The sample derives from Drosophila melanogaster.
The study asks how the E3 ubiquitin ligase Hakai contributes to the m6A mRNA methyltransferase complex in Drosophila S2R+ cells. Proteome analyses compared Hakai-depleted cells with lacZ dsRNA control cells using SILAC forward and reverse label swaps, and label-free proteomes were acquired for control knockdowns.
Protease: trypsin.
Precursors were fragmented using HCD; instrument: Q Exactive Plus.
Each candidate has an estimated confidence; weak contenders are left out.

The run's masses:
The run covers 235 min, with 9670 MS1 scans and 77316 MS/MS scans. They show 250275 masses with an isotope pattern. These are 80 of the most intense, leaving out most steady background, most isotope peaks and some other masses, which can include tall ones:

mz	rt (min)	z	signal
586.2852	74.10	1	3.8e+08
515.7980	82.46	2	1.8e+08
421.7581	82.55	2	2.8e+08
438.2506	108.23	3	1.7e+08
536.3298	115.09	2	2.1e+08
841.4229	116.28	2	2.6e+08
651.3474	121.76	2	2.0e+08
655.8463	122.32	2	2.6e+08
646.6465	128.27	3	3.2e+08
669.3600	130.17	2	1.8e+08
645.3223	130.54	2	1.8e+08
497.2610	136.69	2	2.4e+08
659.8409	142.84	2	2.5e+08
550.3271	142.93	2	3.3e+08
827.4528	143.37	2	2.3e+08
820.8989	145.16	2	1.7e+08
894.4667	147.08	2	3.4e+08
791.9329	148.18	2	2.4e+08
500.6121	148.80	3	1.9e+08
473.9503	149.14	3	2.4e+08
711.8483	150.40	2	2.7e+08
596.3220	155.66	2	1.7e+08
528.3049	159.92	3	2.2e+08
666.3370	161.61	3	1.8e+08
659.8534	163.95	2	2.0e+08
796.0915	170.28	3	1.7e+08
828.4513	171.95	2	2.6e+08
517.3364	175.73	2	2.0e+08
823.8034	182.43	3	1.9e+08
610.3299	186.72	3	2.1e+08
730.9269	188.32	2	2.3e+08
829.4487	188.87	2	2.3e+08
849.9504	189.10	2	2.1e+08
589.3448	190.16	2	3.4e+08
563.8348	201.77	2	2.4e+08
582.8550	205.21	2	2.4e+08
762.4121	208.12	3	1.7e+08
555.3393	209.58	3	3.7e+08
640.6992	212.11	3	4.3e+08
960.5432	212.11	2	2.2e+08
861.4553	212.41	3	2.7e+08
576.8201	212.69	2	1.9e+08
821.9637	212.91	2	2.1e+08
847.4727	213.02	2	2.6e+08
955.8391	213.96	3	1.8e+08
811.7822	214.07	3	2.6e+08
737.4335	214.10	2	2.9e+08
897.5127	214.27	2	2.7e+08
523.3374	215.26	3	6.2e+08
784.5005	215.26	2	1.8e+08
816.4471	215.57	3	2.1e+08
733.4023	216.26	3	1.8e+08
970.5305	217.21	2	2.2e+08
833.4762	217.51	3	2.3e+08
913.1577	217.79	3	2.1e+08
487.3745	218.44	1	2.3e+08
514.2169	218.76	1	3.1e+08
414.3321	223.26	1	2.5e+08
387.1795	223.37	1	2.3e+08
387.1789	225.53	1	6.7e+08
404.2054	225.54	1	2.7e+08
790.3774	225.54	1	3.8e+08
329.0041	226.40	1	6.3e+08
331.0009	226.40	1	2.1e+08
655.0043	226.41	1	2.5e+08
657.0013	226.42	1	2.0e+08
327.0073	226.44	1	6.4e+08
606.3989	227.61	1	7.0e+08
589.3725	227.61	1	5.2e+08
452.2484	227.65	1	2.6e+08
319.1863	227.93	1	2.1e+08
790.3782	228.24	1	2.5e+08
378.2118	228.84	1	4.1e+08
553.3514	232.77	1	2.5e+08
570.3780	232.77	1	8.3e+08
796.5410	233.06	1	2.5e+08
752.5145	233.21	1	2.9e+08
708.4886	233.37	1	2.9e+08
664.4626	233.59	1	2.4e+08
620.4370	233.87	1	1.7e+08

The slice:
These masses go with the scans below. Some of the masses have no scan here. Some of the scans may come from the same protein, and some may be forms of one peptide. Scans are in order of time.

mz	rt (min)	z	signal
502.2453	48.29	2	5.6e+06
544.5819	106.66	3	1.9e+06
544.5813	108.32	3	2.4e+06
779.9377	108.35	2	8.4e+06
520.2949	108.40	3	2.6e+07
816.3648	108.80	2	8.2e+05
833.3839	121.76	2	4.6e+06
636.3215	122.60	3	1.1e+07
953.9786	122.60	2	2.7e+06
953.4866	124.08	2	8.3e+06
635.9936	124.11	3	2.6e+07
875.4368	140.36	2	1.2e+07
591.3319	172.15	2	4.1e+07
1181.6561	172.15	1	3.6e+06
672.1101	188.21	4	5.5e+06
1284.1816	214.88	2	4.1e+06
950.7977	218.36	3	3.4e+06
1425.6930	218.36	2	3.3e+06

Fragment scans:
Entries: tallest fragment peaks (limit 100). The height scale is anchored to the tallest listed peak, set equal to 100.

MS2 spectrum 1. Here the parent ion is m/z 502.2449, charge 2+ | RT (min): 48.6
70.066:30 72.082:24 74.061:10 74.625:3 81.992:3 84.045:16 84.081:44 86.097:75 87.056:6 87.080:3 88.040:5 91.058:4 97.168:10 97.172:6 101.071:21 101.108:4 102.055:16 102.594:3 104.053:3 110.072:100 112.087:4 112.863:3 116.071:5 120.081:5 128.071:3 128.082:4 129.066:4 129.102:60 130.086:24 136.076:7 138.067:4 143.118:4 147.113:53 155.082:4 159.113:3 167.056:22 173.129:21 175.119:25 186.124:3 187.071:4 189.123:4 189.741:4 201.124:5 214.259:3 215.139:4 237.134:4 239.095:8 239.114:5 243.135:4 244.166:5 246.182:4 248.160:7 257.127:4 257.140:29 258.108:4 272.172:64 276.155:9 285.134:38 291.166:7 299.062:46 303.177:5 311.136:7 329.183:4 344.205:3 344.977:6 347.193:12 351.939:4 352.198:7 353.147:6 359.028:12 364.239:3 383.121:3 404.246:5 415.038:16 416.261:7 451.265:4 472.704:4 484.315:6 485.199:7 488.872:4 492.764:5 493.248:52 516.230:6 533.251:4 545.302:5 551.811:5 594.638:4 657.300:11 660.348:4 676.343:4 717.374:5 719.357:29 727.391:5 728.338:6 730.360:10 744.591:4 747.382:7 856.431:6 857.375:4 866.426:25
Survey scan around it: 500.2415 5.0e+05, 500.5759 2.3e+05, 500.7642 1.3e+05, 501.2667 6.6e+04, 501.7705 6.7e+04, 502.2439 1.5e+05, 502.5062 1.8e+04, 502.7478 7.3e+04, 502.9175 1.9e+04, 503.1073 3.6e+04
Annotation: 147.113 = y1 +K | 276.155 = y2 +E | 347.193 = y3 +A | 719.357 = y7 | 866.426 = y8 +F | 285.134 = b2 +HF | 657.300 = b6 | 728.338 = b7 +A | 857.375 = b8 +E | 129.102 = y1-H2O | 130.086 = y1-NH3 | 329.183 = y3-H2O | 516.230 = y5-NH3 | 257.140 = a2 | 258.108 = internal ADA | 72.082 = imm(V) | 84.045 = imm(E-H2O) | 84.081 = imm(K-NH3) | 88.040 = imm(D) | 101.108 = imm(K) | 102.055 = imm(E) | 110.072 = imm(H) | 120.081 = imm(F)
Top candidate: HFSVADAEK
Match confidence: 99%
Alternative assignments: nothing close

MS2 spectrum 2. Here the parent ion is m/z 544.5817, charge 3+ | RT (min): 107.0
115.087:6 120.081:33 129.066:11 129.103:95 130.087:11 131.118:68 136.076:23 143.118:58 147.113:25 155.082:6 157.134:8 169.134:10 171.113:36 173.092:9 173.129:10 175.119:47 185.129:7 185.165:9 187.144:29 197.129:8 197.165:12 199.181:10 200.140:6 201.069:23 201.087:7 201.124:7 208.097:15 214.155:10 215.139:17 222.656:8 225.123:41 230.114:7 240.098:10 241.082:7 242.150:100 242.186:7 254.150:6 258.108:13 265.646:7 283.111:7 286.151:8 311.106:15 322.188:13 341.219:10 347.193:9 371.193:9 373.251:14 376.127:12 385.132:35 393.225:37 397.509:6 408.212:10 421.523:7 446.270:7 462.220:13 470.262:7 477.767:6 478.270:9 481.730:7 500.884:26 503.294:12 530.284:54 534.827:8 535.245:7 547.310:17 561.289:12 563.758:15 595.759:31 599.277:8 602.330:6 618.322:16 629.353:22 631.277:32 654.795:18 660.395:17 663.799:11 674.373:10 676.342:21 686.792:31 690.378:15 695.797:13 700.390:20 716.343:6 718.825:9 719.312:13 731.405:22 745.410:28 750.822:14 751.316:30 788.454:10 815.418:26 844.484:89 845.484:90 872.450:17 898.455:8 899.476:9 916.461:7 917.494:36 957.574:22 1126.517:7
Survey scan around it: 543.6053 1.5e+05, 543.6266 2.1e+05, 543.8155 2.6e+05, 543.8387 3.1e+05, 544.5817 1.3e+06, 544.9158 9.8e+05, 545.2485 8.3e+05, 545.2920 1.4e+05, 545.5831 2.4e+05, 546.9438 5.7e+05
Annotation: 175.119 = y1 +R | 322.188 = y2 +F | 393.225 = y3 +A | 530.284 = y4 +H | 265.646 = y4²⁺ | 629.353 = y5 +V | 700.390 = y6 +A | 815.418 = y7 +D | 408.212 = y7²⁺ | 481.730 = y8²⁺ +M(ox) | 595.759 = y9²⁺ +C(nem) | 631.277 = y10²⁺ +A | 695.797 = y11²⁺ +E | 242.150 = b2 +IQ | 371.193 = b3 +E | 898.455 = y8-CH4SO | 1126.517 = y9-CH4SO | 563.758 = y9-CH4SO²⁺ | 599.277 = y10-CH4SO²⁺ | 663.799 = y11-CH4SO²⁺ | 686.792 = y11-H2O²⁺ | 750.822 = y12-H2O²⁺ | 751.316 = y12-NH3²⁺ | 225.123 = b2-NH3 | 214.155 = a2 | 120.081 = imm(F)
Top candidate: IQEAC(nem)M(ox)DAVHAFR
Match confidence: 99%
Alternative assignments: nothing close
Further peaks fit a co-eluting peptide: LQVALVDAEK (2+, m/z 543.31): 147.113 = y1 | 341.219 = b3 | 347.193 = y3 | 462.220 = y4 | 561.289 = y5 | 674.373 = y6 | 745.410 = y7 | 844.484 = y8

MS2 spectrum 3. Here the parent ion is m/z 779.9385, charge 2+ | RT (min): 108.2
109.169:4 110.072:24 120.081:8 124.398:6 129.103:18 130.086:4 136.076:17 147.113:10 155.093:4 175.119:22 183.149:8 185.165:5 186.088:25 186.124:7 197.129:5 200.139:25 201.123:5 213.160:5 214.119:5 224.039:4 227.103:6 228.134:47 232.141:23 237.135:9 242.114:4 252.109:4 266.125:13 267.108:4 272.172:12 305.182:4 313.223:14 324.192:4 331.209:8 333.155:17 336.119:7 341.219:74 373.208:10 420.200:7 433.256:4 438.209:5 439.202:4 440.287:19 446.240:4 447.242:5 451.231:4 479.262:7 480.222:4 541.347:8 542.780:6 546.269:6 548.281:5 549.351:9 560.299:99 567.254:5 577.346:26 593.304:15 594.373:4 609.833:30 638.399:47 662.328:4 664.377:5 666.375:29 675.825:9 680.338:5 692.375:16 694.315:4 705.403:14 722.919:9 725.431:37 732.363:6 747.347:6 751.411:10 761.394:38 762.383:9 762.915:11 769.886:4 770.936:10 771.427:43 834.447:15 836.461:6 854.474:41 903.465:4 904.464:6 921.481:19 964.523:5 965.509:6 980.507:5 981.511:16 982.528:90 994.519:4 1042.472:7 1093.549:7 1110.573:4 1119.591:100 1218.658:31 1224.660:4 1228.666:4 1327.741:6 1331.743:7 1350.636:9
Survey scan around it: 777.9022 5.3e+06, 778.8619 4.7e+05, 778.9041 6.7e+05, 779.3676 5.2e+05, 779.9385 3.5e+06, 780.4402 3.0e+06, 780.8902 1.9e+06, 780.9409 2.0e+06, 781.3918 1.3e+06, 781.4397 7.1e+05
Annotation: 175.119 = y1 +R | 232.141 = y2 +G | 331.209 = y3 +V | 541.347 = y5 +PL | 638.399 = y6 +P | 725.431 = y7 +S | 854.474 = y8 +E | 982.528 = y9 +Q | 1119.591 = y10 +H | 560.299 = y10²⁺ | 1218.658 = y11 +V | 609.833 = y11²⁺ | 1331.743 = y12 +L | 666.375 = y12²⁺ | 722.919 = y13²⁺ +L | 228.134 = b2 +NL | 341.219 = b3 +L | 440.287 = b4 +V | 577.346 = b5 +H | 705.403 = b6 +Q | 834.447 = b7 +E | 921.481 = b8 +S | 1228.666 = b11 +PPL | 1327.741 = b12 +V | 664.377 = b12²⁺ | 836.461 = y8-H2O | 964.523 = y9-H2O | 965.509 = y9-NH3 | 324.192 = b3-NH3 | 903.465 = b8-H2O | 200.139 = a2 | 313.223 = a3 | 549.351 = a5 | 770.936 = precursor-H2O²⁺ | 771.427 = precursor-NH3²⁺ | 185.165 = internal LV-CO | 213.160 = internal LV | 237.135 = internal VH | 266.125 = internal HQ | 110.072 = imm(H)
Top candidate: NLLVHQESPPLVGR
Match confidence: 99%
Alternative assignments: nothing close

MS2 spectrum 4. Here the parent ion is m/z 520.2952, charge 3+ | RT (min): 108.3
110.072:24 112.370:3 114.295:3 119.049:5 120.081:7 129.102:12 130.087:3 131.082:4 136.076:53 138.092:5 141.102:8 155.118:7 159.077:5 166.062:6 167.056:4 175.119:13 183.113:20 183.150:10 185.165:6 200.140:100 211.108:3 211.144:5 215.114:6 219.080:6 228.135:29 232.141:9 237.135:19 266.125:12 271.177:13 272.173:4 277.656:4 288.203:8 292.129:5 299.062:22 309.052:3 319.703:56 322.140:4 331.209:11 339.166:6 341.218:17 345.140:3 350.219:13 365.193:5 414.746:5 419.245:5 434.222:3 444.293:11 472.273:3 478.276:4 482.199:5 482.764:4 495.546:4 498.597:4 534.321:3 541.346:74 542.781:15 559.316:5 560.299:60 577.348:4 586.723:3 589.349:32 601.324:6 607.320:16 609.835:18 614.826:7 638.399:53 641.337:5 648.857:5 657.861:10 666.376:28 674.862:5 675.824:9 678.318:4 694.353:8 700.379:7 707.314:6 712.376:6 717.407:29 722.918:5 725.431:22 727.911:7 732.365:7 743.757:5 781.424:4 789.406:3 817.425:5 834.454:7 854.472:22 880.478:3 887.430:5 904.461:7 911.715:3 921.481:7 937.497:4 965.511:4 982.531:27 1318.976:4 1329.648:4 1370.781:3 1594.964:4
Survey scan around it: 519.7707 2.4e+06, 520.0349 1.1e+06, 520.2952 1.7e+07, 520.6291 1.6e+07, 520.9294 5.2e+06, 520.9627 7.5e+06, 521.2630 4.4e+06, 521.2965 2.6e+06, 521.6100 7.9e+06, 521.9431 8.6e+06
The same neutral mass as scan 3, in a different charge state and at about the same time. The peaks in common include scan 3's y6, y7, y8, y9, y10²⁺, y11²⁺, y12²⁺ and y13²⁺.
Annotation: 175.119 = y1 +R | 232.141 = y2 +G | 331.209 = y3 +V | 444.293 = y4 +L | 541.346 = y5 +P | 271.177 = y5²⁺ | 638.399 = y6 +P | 319.703 = y6²⁺ | 725.431 = y7 +S | 854.472 = y8 +E | 982.531 = y9 +Q | 560.299 = y10²⁺ +H | 609.835 = y11²⁺ +V | 666.376 = y12²⁺ +L | 722.918 = y13²⁺ +L | 228.135 = b2 +NL | 341.218 = b3 +L | 577.348 = b5 +VH | 834.454 = b7 +QE | 921.481 = b8 +S | 215.114 = y2-NH3 | 965.511 = y9-NH3 | 482.764 = y9-H2O²⁺ | 601.324 = y11-NH3²⁺ | 657.861 = y12-NH3²⁺ | 211.108 = b2-NH3 | 817.425 = b7-NH3 | 904.461 = b8-NH3 | 200.140 = a2 | 183.150 = internal PL-CO | 211.144 = internal PL | 237.135 = internal VH | 266.125 = internal HQ | 345.140 = internal QES | 350.219 = internal LVH | 365.193 = internal VHQ | 478.276 = internal LVHQ | 482.199 = internal HQES | 110.072 = imm(H)
Top candidate: NLLVHQESPPLVGR
Match confidence: 99%
Alternative assignments: nothing close

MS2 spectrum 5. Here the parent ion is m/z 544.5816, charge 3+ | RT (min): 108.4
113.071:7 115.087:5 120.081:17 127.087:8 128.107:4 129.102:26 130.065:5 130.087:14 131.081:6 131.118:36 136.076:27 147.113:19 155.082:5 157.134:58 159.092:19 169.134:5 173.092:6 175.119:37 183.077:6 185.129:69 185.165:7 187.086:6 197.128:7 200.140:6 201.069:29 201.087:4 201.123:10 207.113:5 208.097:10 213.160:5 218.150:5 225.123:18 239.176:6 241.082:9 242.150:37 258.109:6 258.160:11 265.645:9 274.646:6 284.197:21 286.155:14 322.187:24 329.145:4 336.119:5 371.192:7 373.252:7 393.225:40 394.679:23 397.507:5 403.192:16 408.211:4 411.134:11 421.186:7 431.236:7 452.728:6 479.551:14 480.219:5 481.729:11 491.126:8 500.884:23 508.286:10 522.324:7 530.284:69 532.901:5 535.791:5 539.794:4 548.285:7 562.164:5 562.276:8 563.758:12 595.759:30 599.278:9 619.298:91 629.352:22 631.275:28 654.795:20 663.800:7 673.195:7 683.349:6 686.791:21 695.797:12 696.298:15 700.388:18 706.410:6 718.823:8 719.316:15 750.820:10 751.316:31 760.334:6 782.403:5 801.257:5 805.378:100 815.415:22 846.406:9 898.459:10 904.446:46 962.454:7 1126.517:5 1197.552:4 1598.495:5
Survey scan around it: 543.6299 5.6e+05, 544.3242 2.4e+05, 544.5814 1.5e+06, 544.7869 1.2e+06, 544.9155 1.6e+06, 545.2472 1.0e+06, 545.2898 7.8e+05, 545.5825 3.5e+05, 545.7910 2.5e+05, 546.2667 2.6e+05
The same precursor as scan 2. Recurring here: scan 2's y5, y6, y7, y7²⁺, y8²⁺, y9²⁺, y10²⁺ and y11²⁺.
Annotation: 175.119 = y1 +R | 322.187 = y2 +F | 393.225 = y3 +A | 530.284 = y4 +H | 265.645 = y4²⁺ | 629.352 = y5 +V | 700.388 = y6 +A | 815.415 = y7 +D | 408.211 = y7²⁺ | 962.454 = y8 +M(ox) | 481.729 = y8²⁺ | 595.759 = y9²⁺ +C(nem) | 631.275 = y10²⁺ +A | 421.186 = y10³⁺ | 695.797 = y11²⁺ +E | 242.150 = b2 +IQ | 371.192 = b3 +E | 898.459 = y8-CH4SO | 1126.517 = y9-CH4SO | 563.758 = y9-CH4SO²⁺ | 1197.552 = y10-CH4SO | 599.278 = y10-CH4SO²⁺ | 663.800 = y11-CH4SO²⁺ | 686.791 = y11-H2O²⁺ | 750.820 = y12-H2O²⁺ | 751.316 = y12-NH3²⁺ | 225.123 = b2-NH3 | 329.145 = internal QEA | 491.126 = internal C(nem)M(ox)D | 562.164 = internal AC(nem)M(ox)D | 120.081 = imm(F) | 696.298 = y11²⁺ M+1
Top candidate: IQEAC(nem)M(ox)DAVHAFR
Match confidence: 99%
Alternative assignments: nothing close
Further peaks fit a co-eluting peptide: AIVWGMQQR (2+, m/z 544.79): 185.129 = b2 | 284.197 = b3 | 431.236 = y3 | 562.276 = y4 | 619.298 = y5 | 805.378 = y6 | 904.446 = y7

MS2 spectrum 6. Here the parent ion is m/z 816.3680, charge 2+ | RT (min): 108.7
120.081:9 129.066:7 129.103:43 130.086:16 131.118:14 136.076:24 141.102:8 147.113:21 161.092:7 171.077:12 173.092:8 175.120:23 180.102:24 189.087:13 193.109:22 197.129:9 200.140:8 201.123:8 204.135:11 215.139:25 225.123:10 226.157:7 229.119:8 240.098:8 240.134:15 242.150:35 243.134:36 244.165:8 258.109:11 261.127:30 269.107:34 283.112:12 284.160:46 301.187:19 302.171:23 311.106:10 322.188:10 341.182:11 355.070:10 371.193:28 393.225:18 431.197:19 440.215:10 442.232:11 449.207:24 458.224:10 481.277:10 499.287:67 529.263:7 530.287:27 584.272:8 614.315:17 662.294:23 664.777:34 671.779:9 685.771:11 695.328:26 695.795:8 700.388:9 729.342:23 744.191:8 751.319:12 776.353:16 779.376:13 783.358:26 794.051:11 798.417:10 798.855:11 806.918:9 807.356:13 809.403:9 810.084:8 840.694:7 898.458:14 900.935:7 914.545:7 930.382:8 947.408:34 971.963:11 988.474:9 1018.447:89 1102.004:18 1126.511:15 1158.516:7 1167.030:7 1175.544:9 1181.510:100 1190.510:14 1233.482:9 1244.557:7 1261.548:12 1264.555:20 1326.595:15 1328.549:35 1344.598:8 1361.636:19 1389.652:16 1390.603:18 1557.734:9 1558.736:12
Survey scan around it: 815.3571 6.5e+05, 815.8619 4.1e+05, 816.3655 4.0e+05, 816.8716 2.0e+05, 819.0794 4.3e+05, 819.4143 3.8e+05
The same neutral mass as scan 5, in a different charge state and at about the same time. Recurring here: that scan's b2, b3, y1, y2, y3, y4, y6 and y11²⁺.
Annotation: 175.120 = y1 +R | 322.188 = y2 +F | 393.225 = y3 +A | 530.287 = y4 +H | 700.388 = y6 +AV | 1190.510 = y9 +C(nem)M(ox)D | 1261.548 = y10 +A | 1390.603 = y11 +E | 695.795 = y11²⁺ | 242.150 = b2 +IQ | 371.193 = b3 +E | 442.232 = b4 +A | 898.458 = y8-CH4SO | 1126.511 = y9-CH4SO | 1326.595 = y11-CH4SO | 751.319 = y12-NH3²⁺ | 225.123 = b2-NH3 | 807.356 = precursor-H2O²⁺ | 120.081 = imm(F)
Top candidate: IQEAC(nem)M(ox)DAVHAFR
Match confidence: 90%
Alternative assignments: nothing close

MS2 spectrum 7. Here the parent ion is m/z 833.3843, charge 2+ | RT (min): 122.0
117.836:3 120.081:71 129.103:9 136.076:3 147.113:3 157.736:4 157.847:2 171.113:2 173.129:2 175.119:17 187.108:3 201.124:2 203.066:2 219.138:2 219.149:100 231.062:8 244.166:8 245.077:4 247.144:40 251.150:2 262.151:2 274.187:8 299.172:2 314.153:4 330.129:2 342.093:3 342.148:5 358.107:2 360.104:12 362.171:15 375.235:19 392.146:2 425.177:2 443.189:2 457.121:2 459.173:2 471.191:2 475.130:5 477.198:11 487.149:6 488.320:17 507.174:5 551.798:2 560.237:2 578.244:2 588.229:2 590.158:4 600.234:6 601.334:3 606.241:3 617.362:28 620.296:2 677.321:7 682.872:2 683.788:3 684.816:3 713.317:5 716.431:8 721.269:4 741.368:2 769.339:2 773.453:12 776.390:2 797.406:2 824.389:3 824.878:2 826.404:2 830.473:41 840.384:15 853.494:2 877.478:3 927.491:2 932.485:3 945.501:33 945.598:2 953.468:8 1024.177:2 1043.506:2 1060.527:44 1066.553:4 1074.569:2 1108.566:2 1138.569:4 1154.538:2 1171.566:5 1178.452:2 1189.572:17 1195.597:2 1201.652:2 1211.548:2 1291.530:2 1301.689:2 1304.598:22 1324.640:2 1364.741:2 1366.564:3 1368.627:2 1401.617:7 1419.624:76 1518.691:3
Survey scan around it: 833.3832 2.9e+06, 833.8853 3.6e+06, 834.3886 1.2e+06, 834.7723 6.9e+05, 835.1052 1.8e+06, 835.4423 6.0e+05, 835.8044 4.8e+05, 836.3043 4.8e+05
Annotation: 175.119 = y1 +R | 274.187 = y2 +V | 375.235 = y3 +T | 488.320 = y4 +L | 617.362 = y5 +E | 716.431 = y6 +V | 773.453 = y7 +G | 830.473 = y8 +G | 945.501 = y9 +D | 1060.527 = y10 +D | 1189.572 = y11 +E | 1304.598 = y12 +D | 1419.624 = y13 +D | 1518.691 = y14 +V | 247.144 = b2 +FV | 362.171 = b3 +D | 477.198 = b4 +D | 606.241 = b5 +E | 721.269 = b6 +D | 1178.452 = b11 | 1291.530 = b12 +L | 927.491 = y9-H2O | 1043.506 = y10-NH3 | 1171.566 = y11-H2O | 1401.617 = y13-H2O | 588.229 = b5-H2O | 219.149 = a2 | 578.244 = a5 | 824.878 = precursor-NH3²⁺ | 173.129 = internal TV-CO | 201.124 = internal TV | 203.066 = internal DD-CO | 231.062 = internal DD | 245.077 = internal DE | 330.129 = internal VDD | 342.093 = internal DDE-H2O | 360.104 = internal DDE | 459.173 = internal VDDE | 475.130 = internal DDED | 120.081 = imm(F)
Top candidate: FVDDEDDGGVELTVR
Match confidence: 99%
Alternative assignments: nothing close

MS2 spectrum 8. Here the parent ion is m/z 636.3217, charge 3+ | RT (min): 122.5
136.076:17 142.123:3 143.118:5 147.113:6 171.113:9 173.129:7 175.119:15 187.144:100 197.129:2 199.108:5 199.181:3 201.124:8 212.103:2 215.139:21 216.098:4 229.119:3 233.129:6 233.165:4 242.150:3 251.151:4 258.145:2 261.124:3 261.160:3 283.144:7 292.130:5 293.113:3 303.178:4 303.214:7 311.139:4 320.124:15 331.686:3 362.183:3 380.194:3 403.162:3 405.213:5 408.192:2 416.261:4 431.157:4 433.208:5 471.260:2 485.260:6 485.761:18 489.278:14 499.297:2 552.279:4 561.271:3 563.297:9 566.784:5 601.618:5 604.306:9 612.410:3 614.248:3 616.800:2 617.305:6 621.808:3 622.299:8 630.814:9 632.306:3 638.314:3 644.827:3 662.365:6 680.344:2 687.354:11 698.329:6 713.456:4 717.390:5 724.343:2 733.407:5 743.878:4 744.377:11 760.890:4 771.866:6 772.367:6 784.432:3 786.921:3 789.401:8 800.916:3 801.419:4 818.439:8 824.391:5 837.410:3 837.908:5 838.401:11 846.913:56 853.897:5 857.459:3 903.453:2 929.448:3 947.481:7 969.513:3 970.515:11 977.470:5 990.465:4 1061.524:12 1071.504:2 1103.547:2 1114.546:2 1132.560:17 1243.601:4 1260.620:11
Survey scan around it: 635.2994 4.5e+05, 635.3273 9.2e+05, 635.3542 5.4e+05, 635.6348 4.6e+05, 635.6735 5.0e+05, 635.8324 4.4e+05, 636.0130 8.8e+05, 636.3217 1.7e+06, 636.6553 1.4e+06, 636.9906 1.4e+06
Annotation: 175.119 = y1 +R | 303.214 = y2 +K | 489.278 = y4 +GE | 604.306 = y5 +D | 717.390 = y6 +I | 818.439 = y7 +T | 947.481 = y8 +E | 1061.524 = y9 +N | 1132.560 = y10 +A | 566.784 = y10²⁺ | 1260.620 = y11 +Q | 630.814 = y11²⁺ | 687.354 = y12²⁺ +L | 760.890 = y13²⁺ +F | 789.401 = y14²⁺ +G | 846.913 = y15²⁺ +N(deam) | 903.453 = y16²⁺ +L | 215.139 = b2 +TL | 801.419 = y7-NH3 | 1114.546 = y10-H2O | 1243.601 = y11-NH3 | 621.808 = y11-H2O²⁺ | 622.299 = y11-NH3²⁺ | 837.908 = y15-H2O²⁺ | 838.401 = y15-NH3²⁺ | 197.129 = b2-H2O | 1071.504 = b10-H2O | 187.144 = a2 | 201.124 = internal LN(deam)-CO | 229.119 = internal LN(deam) | 233.165 = internal FL-CO | 242.150 = internal LQ | 258.145 = internal EK | 261.160 = internal FL | 320.124 = internal N(deam)GF | 433.208 = internal LN(deam)GF
Top candidate: TLN(deam)GFLQANETIDGEKR
Match confidence: 99%
Alternative assignments: nothing close

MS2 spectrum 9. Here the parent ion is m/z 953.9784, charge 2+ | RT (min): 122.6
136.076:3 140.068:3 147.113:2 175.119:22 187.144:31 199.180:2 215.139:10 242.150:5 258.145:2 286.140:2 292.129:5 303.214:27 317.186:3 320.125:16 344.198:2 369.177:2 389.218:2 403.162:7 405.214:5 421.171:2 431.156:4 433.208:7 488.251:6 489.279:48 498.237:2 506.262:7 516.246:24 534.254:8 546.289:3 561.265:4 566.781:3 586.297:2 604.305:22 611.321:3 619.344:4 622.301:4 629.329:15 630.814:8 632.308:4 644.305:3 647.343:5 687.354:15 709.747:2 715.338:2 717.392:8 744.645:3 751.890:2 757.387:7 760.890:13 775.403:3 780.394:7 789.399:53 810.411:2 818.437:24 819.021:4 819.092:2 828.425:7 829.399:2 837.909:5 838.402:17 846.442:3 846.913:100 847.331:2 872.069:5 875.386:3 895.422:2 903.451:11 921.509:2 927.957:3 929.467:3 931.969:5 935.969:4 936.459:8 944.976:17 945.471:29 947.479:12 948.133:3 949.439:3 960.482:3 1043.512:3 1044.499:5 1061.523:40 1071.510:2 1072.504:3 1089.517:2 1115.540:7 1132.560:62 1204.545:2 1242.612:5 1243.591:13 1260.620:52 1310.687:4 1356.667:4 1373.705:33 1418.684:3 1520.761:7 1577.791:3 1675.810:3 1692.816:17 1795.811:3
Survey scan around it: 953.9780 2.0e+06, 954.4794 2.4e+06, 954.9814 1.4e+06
Same neutral mass as scan 8, in a different charge state and at about the same time. Shared peaks include scan 8's y10²⁺, y11, y11²⁺, y12²⁺, y13²⁺, y14²⁺, y15²⁺ and y16²⁺.
Annotation: 175.119 = y1 +R | 303.214 = y2 +K | 489.279 = y4 +GE | 604.305 = y5 +D | 717.392 = y6 +I | 818.437 = y7 +T | 947.479 = y8 +E | 1061.523 = y9 +N | 1132.560 = y10 +A | 566.781 = y10²⁺ | 1260.620 = y11 +Q | 630.814 = y11²⁺ | 1373.705 = y12 +L | 687.354 = y12²⁺ | 1520.761 = y13 +F | 760.890 = y13²⁺ | 1577.791 = y14 +G | 789.399 = y14²⁺ | 1692.816 = y15 +N(deam) | 846.913 = y15²⁺ | 903.451 = y16²⁺ +L | 215.139 = b2 +TL | 534.254 = b5 +N(deam)GF | 647.343 = b6 +L | 775.403 = b7 +Q | 846.442 = b8 +A | 960.482 = b9 +N | 1089.517 = b10 +E | 1418.684 = b13 +TID | 586.297 = y5-H2O | 929.467 = y8-H2O | 1043.512 = y9-H2O | 1044.499 = y9-NH3 | 1115.540 = y10-NH3 | 1242.612 = y11-H2O | 1243.591 = y11-NH3 | 622.301 = y11-NH3²⁺ | 1356.667 = y12-NH3 | 751.890 = y13-H2O²⁺ | 780.394 = y14-H2O²⁺ | 837.909 = y15-H2O²⁺ | 838.402 = y15-NH3²⁺ | 369.177 = b4-H2O | 516.246 = b5-H2O | 629.329 = b6-H2O | 757.387 = b7-H2O | 828.425 = b8-H2O | 1071.510 = b10-H2O | 1072.504 = b10-NH3 | 187.144 = a2 | 506.262 = a5 | 619.344 = a6 | 944.976 = precursor-H2O²⁺ | 945.471 = precursor-NH3²⁺ | 242.150 = internal LQ | 258.145 = internal EK | 286.140 = internal LN(deam)G | 320.125 = internal N(deam)GF | 389.218 = internal FLQ | 433.208 = internal LN(deam)GF
Top candidate: TLN(deam)GFLQANETIDGEKR
Match confidence: 99%
Alternative assignments: nothing close

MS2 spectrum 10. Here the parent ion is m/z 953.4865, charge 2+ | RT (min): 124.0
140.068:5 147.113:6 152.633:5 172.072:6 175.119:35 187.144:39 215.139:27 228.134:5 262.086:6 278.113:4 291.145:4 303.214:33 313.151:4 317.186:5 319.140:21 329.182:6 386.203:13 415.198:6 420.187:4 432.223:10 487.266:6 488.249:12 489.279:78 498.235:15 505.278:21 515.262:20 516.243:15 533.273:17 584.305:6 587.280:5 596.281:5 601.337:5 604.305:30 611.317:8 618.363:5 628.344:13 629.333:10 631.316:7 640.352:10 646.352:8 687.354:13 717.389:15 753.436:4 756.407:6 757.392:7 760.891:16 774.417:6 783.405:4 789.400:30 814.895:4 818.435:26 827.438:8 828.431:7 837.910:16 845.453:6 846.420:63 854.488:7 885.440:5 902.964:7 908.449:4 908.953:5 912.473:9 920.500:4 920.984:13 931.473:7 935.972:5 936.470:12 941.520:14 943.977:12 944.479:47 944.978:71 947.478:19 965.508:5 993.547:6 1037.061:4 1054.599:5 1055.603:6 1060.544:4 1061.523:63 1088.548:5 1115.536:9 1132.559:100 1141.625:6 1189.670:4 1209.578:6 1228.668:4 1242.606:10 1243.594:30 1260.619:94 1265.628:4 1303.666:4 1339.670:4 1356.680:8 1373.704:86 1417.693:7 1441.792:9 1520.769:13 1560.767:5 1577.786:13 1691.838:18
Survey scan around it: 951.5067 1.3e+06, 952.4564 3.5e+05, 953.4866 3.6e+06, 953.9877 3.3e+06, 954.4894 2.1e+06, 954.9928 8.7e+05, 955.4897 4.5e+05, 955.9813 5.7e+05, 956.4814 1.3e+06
Compared with scan 9, the neutral mass is about 0.98 Da lighter. The peaks in common include that scan's y10, y11, y12, y12²⁺, y13, y13²⁺, y14 and y14²⁺. Shifted by that mass: scan 9's b5 to 533.273, b6 to 646.352, b7 to 774.417, b8 to 845.453, b13 to 1417.693.
Annotation: 175.119 = y1 +R | 303.214 = y2 +K | 489.279 = y4 +GE | 604.305 = y5 +D | 717.389 = y6 +I | 818.435 = y7 +T | 947.478 = y8 +E | 1061.523 = y9 +N | 1132.559 = y10 +A | 1260.619 = y11 +Q | 1373.704 = y12 +L | 687.354 = y12²⁺ | 1520.769 = y13 +F | 760.891 = y13²⁺ | 1577.786 = y14 +G | 789.400 = y14²⁺ | 1691.838 = y15 +N | 846.420 = y15²⁺ | 902.964 = y16²⁺ +L | 215.139 = b2 +TL | 329.182 = b3 +N | 386.203 = b4 +G | 533.273 = b5 +F | 646.352 = b6 +L | 774.417 = b7 +Q | 845.453 = b8 +A | 1417.693 = b13 | 587.280 = y5-NH3 | 1115.536 = y10-NH3 | 1242.606 = y11-H2O | 1243.594 = y11-NH3 | 1356.680 = y12-NH3 | 1560.767 = y14-NH3 | 837.910 = y15-NH3²⁺ | 515.262 = b5-H2O | 516.243 = b5-NH3 | 628.344 = b6-H2O | 629.333 = b6-NH3 | 756.407 = b7-H2O | 757.392 = b7-NH3 | 827.438 = b8-H2O | 828.431 = b8-NH3 | 187.144 = a2 | 505.278 = a5 | 618.363 = a6 | 944.479 = precursor-H2O²⁺ | 944.978 = precursor-NH3²⁺ | 172.072 = internal NG | 228.134 = internal LN | 319.140 = internal NGF | 432.223 = internal LNGF
Top candidate: TLNGFLQANETIDGEKR
Match confidence: 99%
Alternative assignments: nothing close

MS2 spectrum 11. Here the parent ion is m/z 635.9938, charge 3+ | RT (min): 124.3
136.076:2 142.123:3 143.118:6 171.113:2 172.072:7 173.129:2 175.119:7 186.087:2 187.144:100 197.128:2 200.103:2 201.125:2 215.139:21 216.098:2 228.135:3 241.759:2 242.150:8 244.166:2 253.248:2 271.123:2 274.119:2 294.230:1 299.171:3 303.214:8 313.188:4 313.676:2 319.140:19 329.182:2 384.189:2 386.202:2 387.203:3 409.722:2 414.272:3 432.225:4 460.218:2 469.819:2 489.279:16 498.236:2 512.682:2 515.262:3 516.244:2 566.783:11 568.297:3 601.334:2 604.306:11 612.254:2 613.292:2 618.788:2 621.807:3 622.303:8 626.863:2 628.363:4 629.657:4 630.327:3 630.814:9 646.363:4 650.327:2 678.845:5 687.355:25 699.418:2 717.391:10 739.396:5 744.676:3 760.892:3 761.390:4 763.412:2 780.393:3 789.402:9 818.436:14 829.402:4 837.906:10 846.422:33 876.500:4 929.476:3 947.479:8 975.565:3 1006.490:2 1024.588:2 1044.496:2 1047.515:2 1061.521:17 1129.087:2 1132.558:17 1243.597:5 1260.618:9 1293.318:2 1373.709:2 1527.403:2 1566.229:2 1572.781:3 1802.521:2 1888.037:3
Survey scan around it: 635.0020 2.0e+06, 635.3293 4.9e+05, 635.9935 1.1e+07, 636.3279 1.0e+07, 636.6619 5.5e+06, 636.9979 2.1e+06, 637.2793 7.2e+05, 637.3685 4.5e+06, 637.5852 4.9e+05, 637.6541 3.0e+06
The same neutral mass as scan 10, at another charge and at about the same time. The peaks in common include that scan's y9, y10, y11, y12, y12²⁺, y13²⁺, y14²⁺ and y15²⁺.
Annotation: 175.119 = y1 +R | 303.214 = y2 +K | 489.279 = y4 +GE | 604.306 = y5 +D | 717.391 = y6 +I | 818.436 = y7 +T | 409.722 = y7²⁺ | 947.479 = y8 +E | 1061.521 = y9 +N | 1132.558 = y10 +A | 566.783 = y10²⁺ | 1260.618 = y11 +Q | 630.814 = y11²⁺ | 1373.709 = y12 +L | 687.355 = y12²⁺ | 760.892 = y13²⁺ +F | 789.402 = y14²⁺ +G | 846.422 = y15²⁺ +N | 215.139 = b2 +TL | 329.182 = b3 +N | 386.202 = b4 +G | 646.363 = b6 +FL | 929.476 = y8-H2O | 1044.496 = y9-NH3 | 1243.597 = y11-NH3 | 621.807 = y11-H2O²⁺ | 622.303 = y11-NH3²⁺ | 678.845 = y12-NH3²⁺ | 780.393 = y14-H2O²⁺ | 837.906 = y15-NH3²⁺ | 197.128 = b2-H2O | 515.262 = b5-H2O | 516.244 = b5-NH3 | 187.144 = a2 | 172.072 = internal NG | 186.087 = internal AN | 200.103 = internal QA | 228.135 = internal LN | 242.150 = internal LQ | 313.188 = internal LQA | 319.140 = internal NGF | 432.225 = internal LNGF | 761.390 = y13²⁺ M+1
Top candidate: TLNGFLQANETIDGEKR
Match confidence: 99%
Alternative assignments: nothing close

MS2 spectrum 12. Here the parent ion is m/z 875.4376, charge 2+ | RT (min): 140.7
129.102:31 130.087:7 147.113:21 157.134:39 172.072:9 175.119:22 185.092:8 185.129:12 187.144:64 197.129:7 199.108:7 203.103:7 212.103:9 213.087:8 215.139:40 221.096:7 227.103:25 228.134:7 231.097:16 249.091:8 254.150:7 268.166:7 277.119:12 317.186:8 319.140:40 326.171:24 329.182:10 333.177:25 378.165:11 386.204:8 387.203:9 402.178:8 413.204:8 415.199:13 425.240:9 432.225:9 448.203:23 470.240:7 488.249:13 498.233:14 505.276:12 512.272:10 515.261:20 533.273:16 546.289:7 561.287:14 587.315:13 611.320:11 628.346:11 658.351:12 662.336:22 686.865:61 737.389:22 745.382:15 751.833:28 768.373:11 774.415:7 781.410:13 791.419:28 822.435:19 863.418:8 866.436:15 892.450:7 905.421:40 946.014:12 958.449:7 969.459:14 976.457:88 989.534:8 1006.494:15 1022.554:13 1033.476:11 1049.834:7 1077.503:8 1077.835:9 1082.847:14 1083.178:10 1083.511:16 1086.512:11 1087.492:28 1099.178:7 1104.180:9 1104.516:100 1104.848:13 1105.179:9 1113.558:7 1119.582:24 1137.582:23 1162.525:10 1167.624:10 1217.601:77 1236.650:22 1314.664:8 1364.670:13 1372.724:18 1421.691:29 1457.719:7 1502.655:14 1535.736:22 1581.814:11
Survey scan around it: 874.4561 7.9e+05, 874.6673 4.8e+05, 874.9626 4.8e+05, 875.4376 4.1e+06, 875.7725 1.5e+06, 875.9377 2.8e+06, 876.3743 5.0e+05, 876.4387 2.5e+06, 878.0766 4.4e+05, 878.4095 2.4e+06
Compared with scan 10, the neutral mass is about 156.10 Da lighter. The peaks in common include that scan's b2, b3, b4, b5 and b7. Shifted by that mass: that scan's y2 to 147.113 (y1 here), y4 to 333.177 (y3 here), y5 to 448.203 (y4 here), y6 to 561.287 (y5 here), y7 to 662.336 (y6 here).
Annotation: 147.113 = y1 +K | 333.177 = y3 +GE | 448.203 = y4 +D | 561.287 = y5 +I | 662.336 = y6 +T | 905.421 = y8 +NE | 976.457 = y9 +A | 1104.516 = y10 +Q | 1217.601 = y11 +L | 1364.670 = y12 +F | 1421.691 = y13 +G | 1535.736 = y14 +N | 768.373 = y14²⁺ | 215.139 = b2 +TL | 329.182 = b3 +N | 386.204 = b4 +G | 533.273 = b5 +F | 774.415 = b7 +LQ | 129.102 = y1-H2O | 130.087 = y1-NH3 | 958.449 = y9-H2O | 1086.512 = y10-H2O | 1087.492 = y10-NH3 | 197.129 = b2-H2O | 515.261 = b5-H2O | 628.346 = b6-H2O | 187.144 = a2 | 505.276 = a5 | 866.436 = precursor-H2O²⁺ | 172.072 = internal NG | 203.103 = internal ET-CO | 213.087 = internal ET-H2O | 228.134 = internal LN | 231.097 = internal ET | 319.140 = internal NGF | 432.225 = internal LNGF
Top candidate: TLNGFLQANETIDGEK
Match confidence: 99%
Alternative assignments: nothing close

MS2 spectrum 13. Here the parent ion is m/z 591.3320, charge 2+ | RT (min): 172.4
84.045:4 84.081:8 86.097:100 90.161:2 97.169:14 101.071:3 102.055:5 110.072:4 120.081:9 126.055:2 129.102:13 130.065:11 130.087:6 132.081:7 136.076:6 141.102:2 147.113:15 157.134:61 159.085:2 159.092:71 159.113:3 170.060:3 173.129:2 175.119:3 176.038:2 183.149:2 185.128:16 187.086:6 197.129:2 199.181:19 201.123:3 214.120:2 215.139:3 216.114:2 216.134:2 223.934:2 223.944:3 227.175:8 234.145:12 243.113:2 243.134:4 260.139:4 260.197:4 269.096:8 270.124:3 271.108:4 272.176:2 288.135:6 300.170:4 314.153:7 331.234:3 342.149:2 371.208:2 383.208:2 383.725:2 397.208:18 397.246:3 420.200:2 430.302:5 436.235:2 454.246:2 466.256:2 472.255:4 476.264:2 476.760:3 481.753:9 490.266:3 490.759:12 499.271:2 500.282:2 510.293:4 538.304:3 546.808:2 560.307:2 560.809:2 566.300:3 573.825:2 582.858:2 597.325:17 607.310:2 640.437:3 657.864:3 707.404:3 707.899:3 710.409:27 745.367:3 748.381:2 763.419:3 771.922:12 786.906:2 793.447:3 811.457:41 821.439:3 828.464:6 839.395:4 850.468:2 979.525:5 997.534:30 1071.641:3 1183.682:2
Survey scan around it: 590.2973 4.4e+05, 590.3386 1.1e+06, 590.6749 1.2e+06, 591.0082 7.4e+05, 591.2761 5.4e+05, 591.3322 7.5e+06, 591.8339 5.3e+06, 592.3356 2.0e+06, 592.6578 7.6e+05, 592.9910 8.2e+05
Annotation: 147.113 = y1 +K | 234.145 = y2 +S | 397.208 = y3 +Y | 510.293 = y4 +I | 597.325 = y5 +S | 710.409 = y6 +L | 811.457 = y7 +T | 997.534 = y8 +W | 499.271 = y8²⁺ | 185.128 = b2 +AL | 371.208 = b3 +W | 472.255 = b4 +T | 129.102 = y1-H2O | 130.087 = y1-NH3 | 216.134 = y2-H2O | 793.447 = y7-H2O | 979.525 = y8-H2O | 490.266 = y8-H2O²⁺ | 490.759 = y8-NH3²⁺ | 546.808 = y9-H2O²⁺ | 454.246 = b4-H2O | 157.134 = a2 | 173.129 = internal LS-CO | 197.129 = internal TL-H2O | 201.123 = internal LS | 215.139 = internal TL | 260.139 = internal WT-CO | 270.124 = internal WT-H2O | 272.176 = internal LW-CO | 288.135 = internal WT | 300.170 = internal LW | 84.081 = imm(K-NH3) | 86.097 = imm(L/I) | 136.076 = imm(Y) | 159.092 = imm(W)
Top candidate: ALWTLSIYSK
Match confidence: 99%
Alternative assignments: nothing close

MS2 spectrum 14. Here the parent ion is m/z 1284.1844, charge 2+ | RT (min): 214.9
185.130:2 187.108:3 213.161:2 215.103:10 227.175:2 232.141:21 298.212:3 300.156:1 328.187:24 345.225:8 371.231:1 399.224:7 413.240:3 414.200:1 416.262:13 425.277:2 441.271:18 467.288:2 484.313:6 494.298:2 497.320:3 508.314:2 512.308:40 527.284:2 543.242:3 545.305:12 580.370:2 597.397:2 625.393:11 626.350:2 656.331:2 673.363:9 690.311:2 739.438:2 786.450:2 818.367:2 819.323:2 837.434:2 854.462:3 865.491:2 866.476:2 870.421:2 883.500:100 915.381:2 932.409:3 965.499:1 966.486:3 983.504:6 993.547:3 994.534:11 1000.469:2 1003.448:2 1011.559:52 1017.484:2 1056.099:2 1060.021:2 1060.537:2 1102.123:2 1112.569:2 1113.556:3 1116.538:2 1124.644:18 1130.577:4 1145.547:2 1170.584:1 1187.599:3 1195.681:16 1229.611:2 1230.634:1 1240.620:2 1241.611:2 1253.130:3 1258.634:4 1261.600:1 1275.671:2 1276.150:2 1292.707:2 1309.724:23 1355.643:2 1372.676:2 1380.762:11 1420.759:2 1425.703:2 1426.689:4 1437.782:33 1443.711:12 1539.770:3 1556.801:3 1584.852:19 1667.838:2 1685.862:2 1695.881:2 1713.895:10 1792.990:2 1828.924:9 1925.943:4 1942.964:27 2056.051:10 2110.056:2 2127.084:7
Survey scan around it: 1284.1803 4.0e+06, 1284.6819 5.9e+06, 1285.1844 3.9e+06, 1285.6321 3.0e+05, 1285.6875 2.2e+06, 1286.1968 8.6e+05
Annotation: 232.141 = y2 +GR | 345.225 = y3 +L | 416.262 = y4 +A | 545.305 = y5 +E | 673.363 = y6 +Q | 786.450 = y7 +L | 883.500 = y8 +P | 1011.559 = y9 +Q | 1124.644 = y10 +I | 1195.681 = y11 +A | 1309.724 = y12 +N | 1380.762 = y13 +A | 1437.782 = y14 +G | 1584.852 = y15 +F | 1713.895 = y16 +E | 1828.924 = y17 +D | 1942.964 = y18 +N | 2056.051 = y19 +I | 2127.084 = y20 +A | 215.103 = b2 +DV | 328.187 = b3 +L | 441.271 = b4 +L | 512.308 = b5 +A | 625.393 = b6 +I | 739.438 = b7 +N | 854.462 = b8 +D | 983.504 = b9 +E | 1130.577 = b10 +F | 1187.599 = b11 +G | 1258.634 = b12 +A | 1372.676 = b13 +N | 1443.711 = b14 +A | 1556.801 = b15 +I | 656.331 = y6-NH3 | 865.491 = y8-H2O | 866.476 = y8-NH3 | 993.547 = y9-H2O | 994.534 = y9-NH3 | 1292.707 = y12-NH3 | 1420.759 = y14-NH3 | 1695.881 = y16-H2O | 1925.943 = y18-NH3 | 2110.056 = y20-NH3 | 494.298 = b5-H2O | 837.434 = b8-NH3 | 965.499 = b9-H2O | 966.486 = b9-NH3 | 1112.569 = b10-H2O | 1113.556 = b10-NH3 | 1240.620 = b12-H2O | 1241.611 = b12-NH3 | 1355.643 = b13-NH3 | 1425.703 = b14-H2O | 1426.689 = b14-NH3 | 1539.770 = b15-NH3 | 1667.838 = b16-NH3 | 187.108 = a2 | 484.313 = a5 | 597.397 = a6 | 1230.634 = a12 | 1275.671 = precursor-NH3²⁺ | 185.130 = internal LA | 213.161 = internal VL | 227.175 = internal LL | 298.212 = internal LLA | 414.200 = internal AIND
Top candidate: DVLLAINDEFGANAIQPLQEALGR
Match confidence: 90%
Alternative assignments: nothing close

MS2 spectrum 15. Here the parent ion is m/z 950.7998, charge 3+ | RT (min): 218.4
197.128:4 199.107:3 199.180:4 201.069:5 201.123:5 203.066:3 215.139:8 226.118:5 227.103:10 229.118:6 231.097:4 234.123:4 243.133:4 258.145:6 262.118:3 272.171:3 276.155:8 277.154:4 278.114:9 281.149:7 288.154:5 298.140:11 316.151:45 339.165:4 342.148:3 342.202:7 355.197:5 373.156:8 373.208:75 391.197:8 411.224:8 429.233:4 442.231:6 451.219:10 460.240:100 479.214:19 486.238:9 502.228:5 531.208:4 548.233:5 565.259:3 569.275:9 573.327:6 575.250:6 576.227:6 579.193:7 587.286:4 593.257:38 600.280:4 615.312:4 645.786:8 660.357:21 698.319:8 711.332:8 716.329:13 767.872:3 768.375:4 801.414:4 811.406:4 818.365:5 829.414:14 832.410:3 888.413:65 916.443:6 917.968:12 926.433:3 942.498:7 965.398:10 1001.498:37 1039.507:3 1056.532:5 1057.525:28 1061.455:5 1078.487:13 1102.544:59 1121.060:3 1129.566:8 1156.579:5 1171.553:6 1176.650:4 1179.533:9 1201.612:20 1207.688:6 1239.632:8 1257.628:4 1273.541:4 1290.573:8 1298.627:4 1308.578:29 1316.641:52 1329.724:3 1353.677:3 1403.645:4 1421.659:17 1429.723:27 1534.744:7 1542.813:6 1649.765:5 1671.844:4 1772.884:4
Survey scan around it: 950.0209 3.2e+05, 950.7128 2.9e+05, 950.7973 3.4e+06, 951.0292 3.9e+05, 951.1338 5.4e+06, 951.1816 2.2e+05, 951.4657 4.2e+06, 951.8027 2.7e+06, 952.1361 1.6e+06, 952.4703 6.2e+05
Annotation: 276.155 = y2 +EK | 373.208 = y3 +P | 460.240 = y4 +S | 573.327 = y5 +L | 660.357 = y6 +S | 888.413 = y7 +C(nem) | 1001.498 = y8 +L | 1102.544 = y9 +T | 1201.612 = y10 +V | 1316.641 = y11 +D | 1429.723 = y12 +L | 1542.813 = y13 +I | 1671.844 = y14 +E | 1772.884 = y15 +T | 1129.566 = y19²⁺ | 203.066 = b2 +SD | 316.151 = b3 +L | 479.214 = b4 +Y | 593.257 = b5 +N | 818.365 = b7 +PQ | 965.398 = b8 +M(ox) | 1078.487 = b9 +L | 1179.533 = b10 +T | 1308.578 = b11 +E | 1421.659 = b12 +I | 1534.744 = b13 +L | 1649.765 = b14 +D | 258.145 = y2-H2O | 355.197 = y3-H2O | 442.231 = y4-H2O | 1298.627 = y11-H2O | 1121.060 = y19-NH3²⁺ | 298.140 = b3-H2O | 575.250 = b5-H2O | 576.227 = b5-NH3 | 1061.455 = b9-NH3 | 1290.573 = b11-H2O | 1403.645 = b12-H2O | 288.154 = a3 | 451.219 = a4 | 565.259 = a5 | 197.128 = internal LT-H2O | 199.107 = internal PE-CO | 201.123 = internal VT | 215.139 = internal LT | 226.118 = internal PQ | 227.103 = internal PE | 229.118 = internal DL | 231.097 = internal TE | 243.133 = internal EI | 277.154 = internal LY | 278.114 = internal YN | 342.148 = internal LC(nem) | 342.202 = internal ILD | 373.156 = internal PQM(ox) | 391.197 = internal LYN | 429.233 = internal LDVT | 486.238 = internal PQM(ox)L | 587.286 = internal PQM(ox)LT | 716.329 = internal PQM(ox)LTE
Top candidate: SDLYNPQM(ox)LTEILDVTLC(nem)SLSPEK
Match confidence: 99%
Alternative assignments: nothing close

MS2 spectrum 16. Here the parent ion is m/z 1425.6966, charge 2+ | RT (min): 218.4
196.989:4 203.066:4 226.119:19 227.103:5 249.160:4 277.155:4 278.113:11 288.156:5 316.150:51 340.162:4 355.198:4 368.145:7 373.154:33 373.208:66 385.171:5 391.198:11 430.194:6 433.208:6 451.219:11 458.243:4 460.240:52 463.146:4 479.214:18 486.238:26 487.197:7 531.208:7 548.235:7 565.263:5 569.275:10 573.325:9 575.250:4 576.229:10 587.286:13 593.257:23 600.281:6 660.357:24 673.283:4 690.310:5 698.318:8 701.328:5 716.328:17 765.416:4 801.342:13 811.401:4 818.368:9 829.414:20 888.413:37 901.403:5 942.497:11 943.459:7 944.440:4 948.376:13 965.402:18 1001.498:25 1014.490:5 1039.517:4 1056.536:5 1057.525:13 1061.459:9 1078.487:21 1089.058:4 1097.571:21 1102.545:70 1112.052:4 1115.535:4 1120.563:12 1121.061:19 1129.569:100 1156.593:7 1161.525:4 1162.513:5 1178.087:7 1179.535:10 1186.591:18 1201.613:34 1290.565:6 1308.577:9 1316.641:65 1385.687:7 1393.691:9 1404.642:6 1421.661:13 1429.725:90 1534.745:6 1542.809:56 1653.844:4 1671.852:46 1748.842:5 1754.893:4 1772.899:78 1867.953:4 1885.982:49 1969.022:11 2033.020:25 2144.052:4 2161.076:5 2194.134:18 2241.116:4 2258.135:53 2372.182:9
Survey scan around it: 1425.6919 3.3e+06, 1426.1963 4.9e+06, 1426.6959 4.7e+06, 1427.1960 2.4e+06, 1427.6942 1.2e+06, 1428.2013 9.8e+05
The same neutral mass as scan 15, at another charge and at about the same time. Shared peaks include that scan's y9, y10, y11, y12, y13, y14, y15 and y19²⁺.
Annotation: 373.208 = y3 +PEK | 460.240 = y4 +S | 573.325 = y5 +L | 660.357 = y6 +S | 888.413 = y7 +C(nem) | 1001.498 = y8 +L | 1102.545 = y9 +T | 1201.613 = y10 +V | 1316.641 = y11 +D | 1429.725 = y12 +L | 1542.809 = y13 +I | 1671.852 = y14 +E | 1772.899 = y15 +T | 1885.982 = y16 +L | 2033.020 = y17 +M(ox) | 2161.076 = y18 +Q | 2258.135 = y19 +P | 1129.569 = y19²⁺ | 2372.182 = y20 +N | 1186.591 = y20²⁺ | 203.066 = b2 +SD | 316.150 = b3 +L | 479.214 = b4 +Y | 593.257 = b5 +N | 690.310 = b6 +P | 818.368 = b7 +Q | 965.402 = b8 +M(ox) | 1078.487 = b9 +L | 1179.535 = b10 +T | 1308.577 = b11 +E | 1421.661 = b12 +I | 1534.745 = b13 +L | 1748.842 = b15 +DV | 355.198 = y3-H2O | 1653.844 = y14-H2O | 1754.893 = y15-H2O | 1969.022 = y17-CH4SO | 2144.052 = y18-NH3 | 2194.134 = y19-CH4SO | 2241.116 = y19-NH3 | 1097.571 = y19-CH4SO²⁺ | 1120.563 = y19-H2O²⁺ | 1121.061 = y19-NH3²⁺ | 1178.087 = y20-NH3²⁺ | 575.250 = b5-H2O | 576.229 = b5-NH3 | 673.283 = b6-NH3 | 801.342 = b7-NH3 | 901.403 = b8-CH4SO | 948.376 = b8-NH3 | 1014.490 = b9-CH4SO | 1061.459 = b9-NH3 | 1115.535 = b10-CH4SO | 1161.525 = b10-H2O | 1162.513 = b10-NH3 | 1290.565 = b11-H2O | 1404.642 = b12-NH3 | 288.156 = a3 | 451.219 = a4 | 565.263 = a5 | 1393.691 = precursor-CH4SO²⁺ | 226.119 = internal PQ | 227.103 = internal PE | 249.160 = internal LY-CO | 277.155 = internal LY | 278.113 = internal YN | 340.162 = internal NPQ | 373.154 = internal PQM(ox) | 391.198 = internal LYN | 486.238 = internal PQM(ox)L | 487.197 = internal NPQM(ox) | 587.286 = internal PQM(ox)LT | 716.328 = internal PQM(ox)LTE
Top candidate: SDLYNPQM(ox)LTEILDVTLC(nem)SLSPEK
Match confidence: 99%
Alternative assignments: nothing close

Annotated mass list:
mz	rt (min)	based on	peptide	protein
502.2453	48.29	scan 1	HFSVADAEK	Ipo9
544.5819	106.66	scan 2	IQEAC(nem)M(ox)DAVHAFR	Ipo9
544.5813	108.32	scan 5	IQEAC(nem)M(ox)DAVHAFR	Ipo9
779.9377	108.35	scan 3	NLLVHQESPPLVGR	Ipo9
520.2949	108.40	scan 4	NLLVHQESPPLVGR	Ipo9
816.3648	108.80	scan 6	IQEAC(nem)M(ox)DAVHAFR	Ipo9
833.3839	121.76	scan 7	FVDDEDDGGVELTVR	Ipo9
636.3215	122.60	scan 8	TLN(deam)GFLQANETIDGEKR	Ipo9
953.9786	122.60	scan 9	TLN(deam)GFLQANETIDGEKR	Ipo9
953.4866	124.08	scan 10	TLNGFLQANETIDGEKR	Ipo9
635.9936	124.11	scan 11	TLNGFLQANETIDGEKR	Ipo9
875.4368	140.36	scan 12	TLNGFLQANETIDGEK	Ipo9
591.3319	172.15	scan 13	ALWTLSIYSK	Ipo9
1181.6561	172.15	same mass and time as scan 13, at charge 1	ALWTLSIYSK	Ipo9
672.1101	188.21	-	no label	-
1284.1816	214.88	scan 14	DVLLAINDEFGANAIQPLQEALGR	Ipo9
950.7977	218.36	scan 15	SDLYNPQM(ox)LTEILDVTLC(nem)SLSPEK	Ipo9
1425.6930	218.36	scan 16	SDLYNPQM(ox)LTEILDVTLC(nem)SLSPEK	Ipo9

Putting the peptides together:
- Scans 1, 2, 3, 4, 5, 6, 7, 8, 9, 10, 11, 12, 13, 14, 15 and 16: 9 peptides of Importin-9 (Ipo9, Q9VGP4). These scans cover residues 379-393, 398-430, 440-452, 473-520 and 531-547 of its 1018 residues.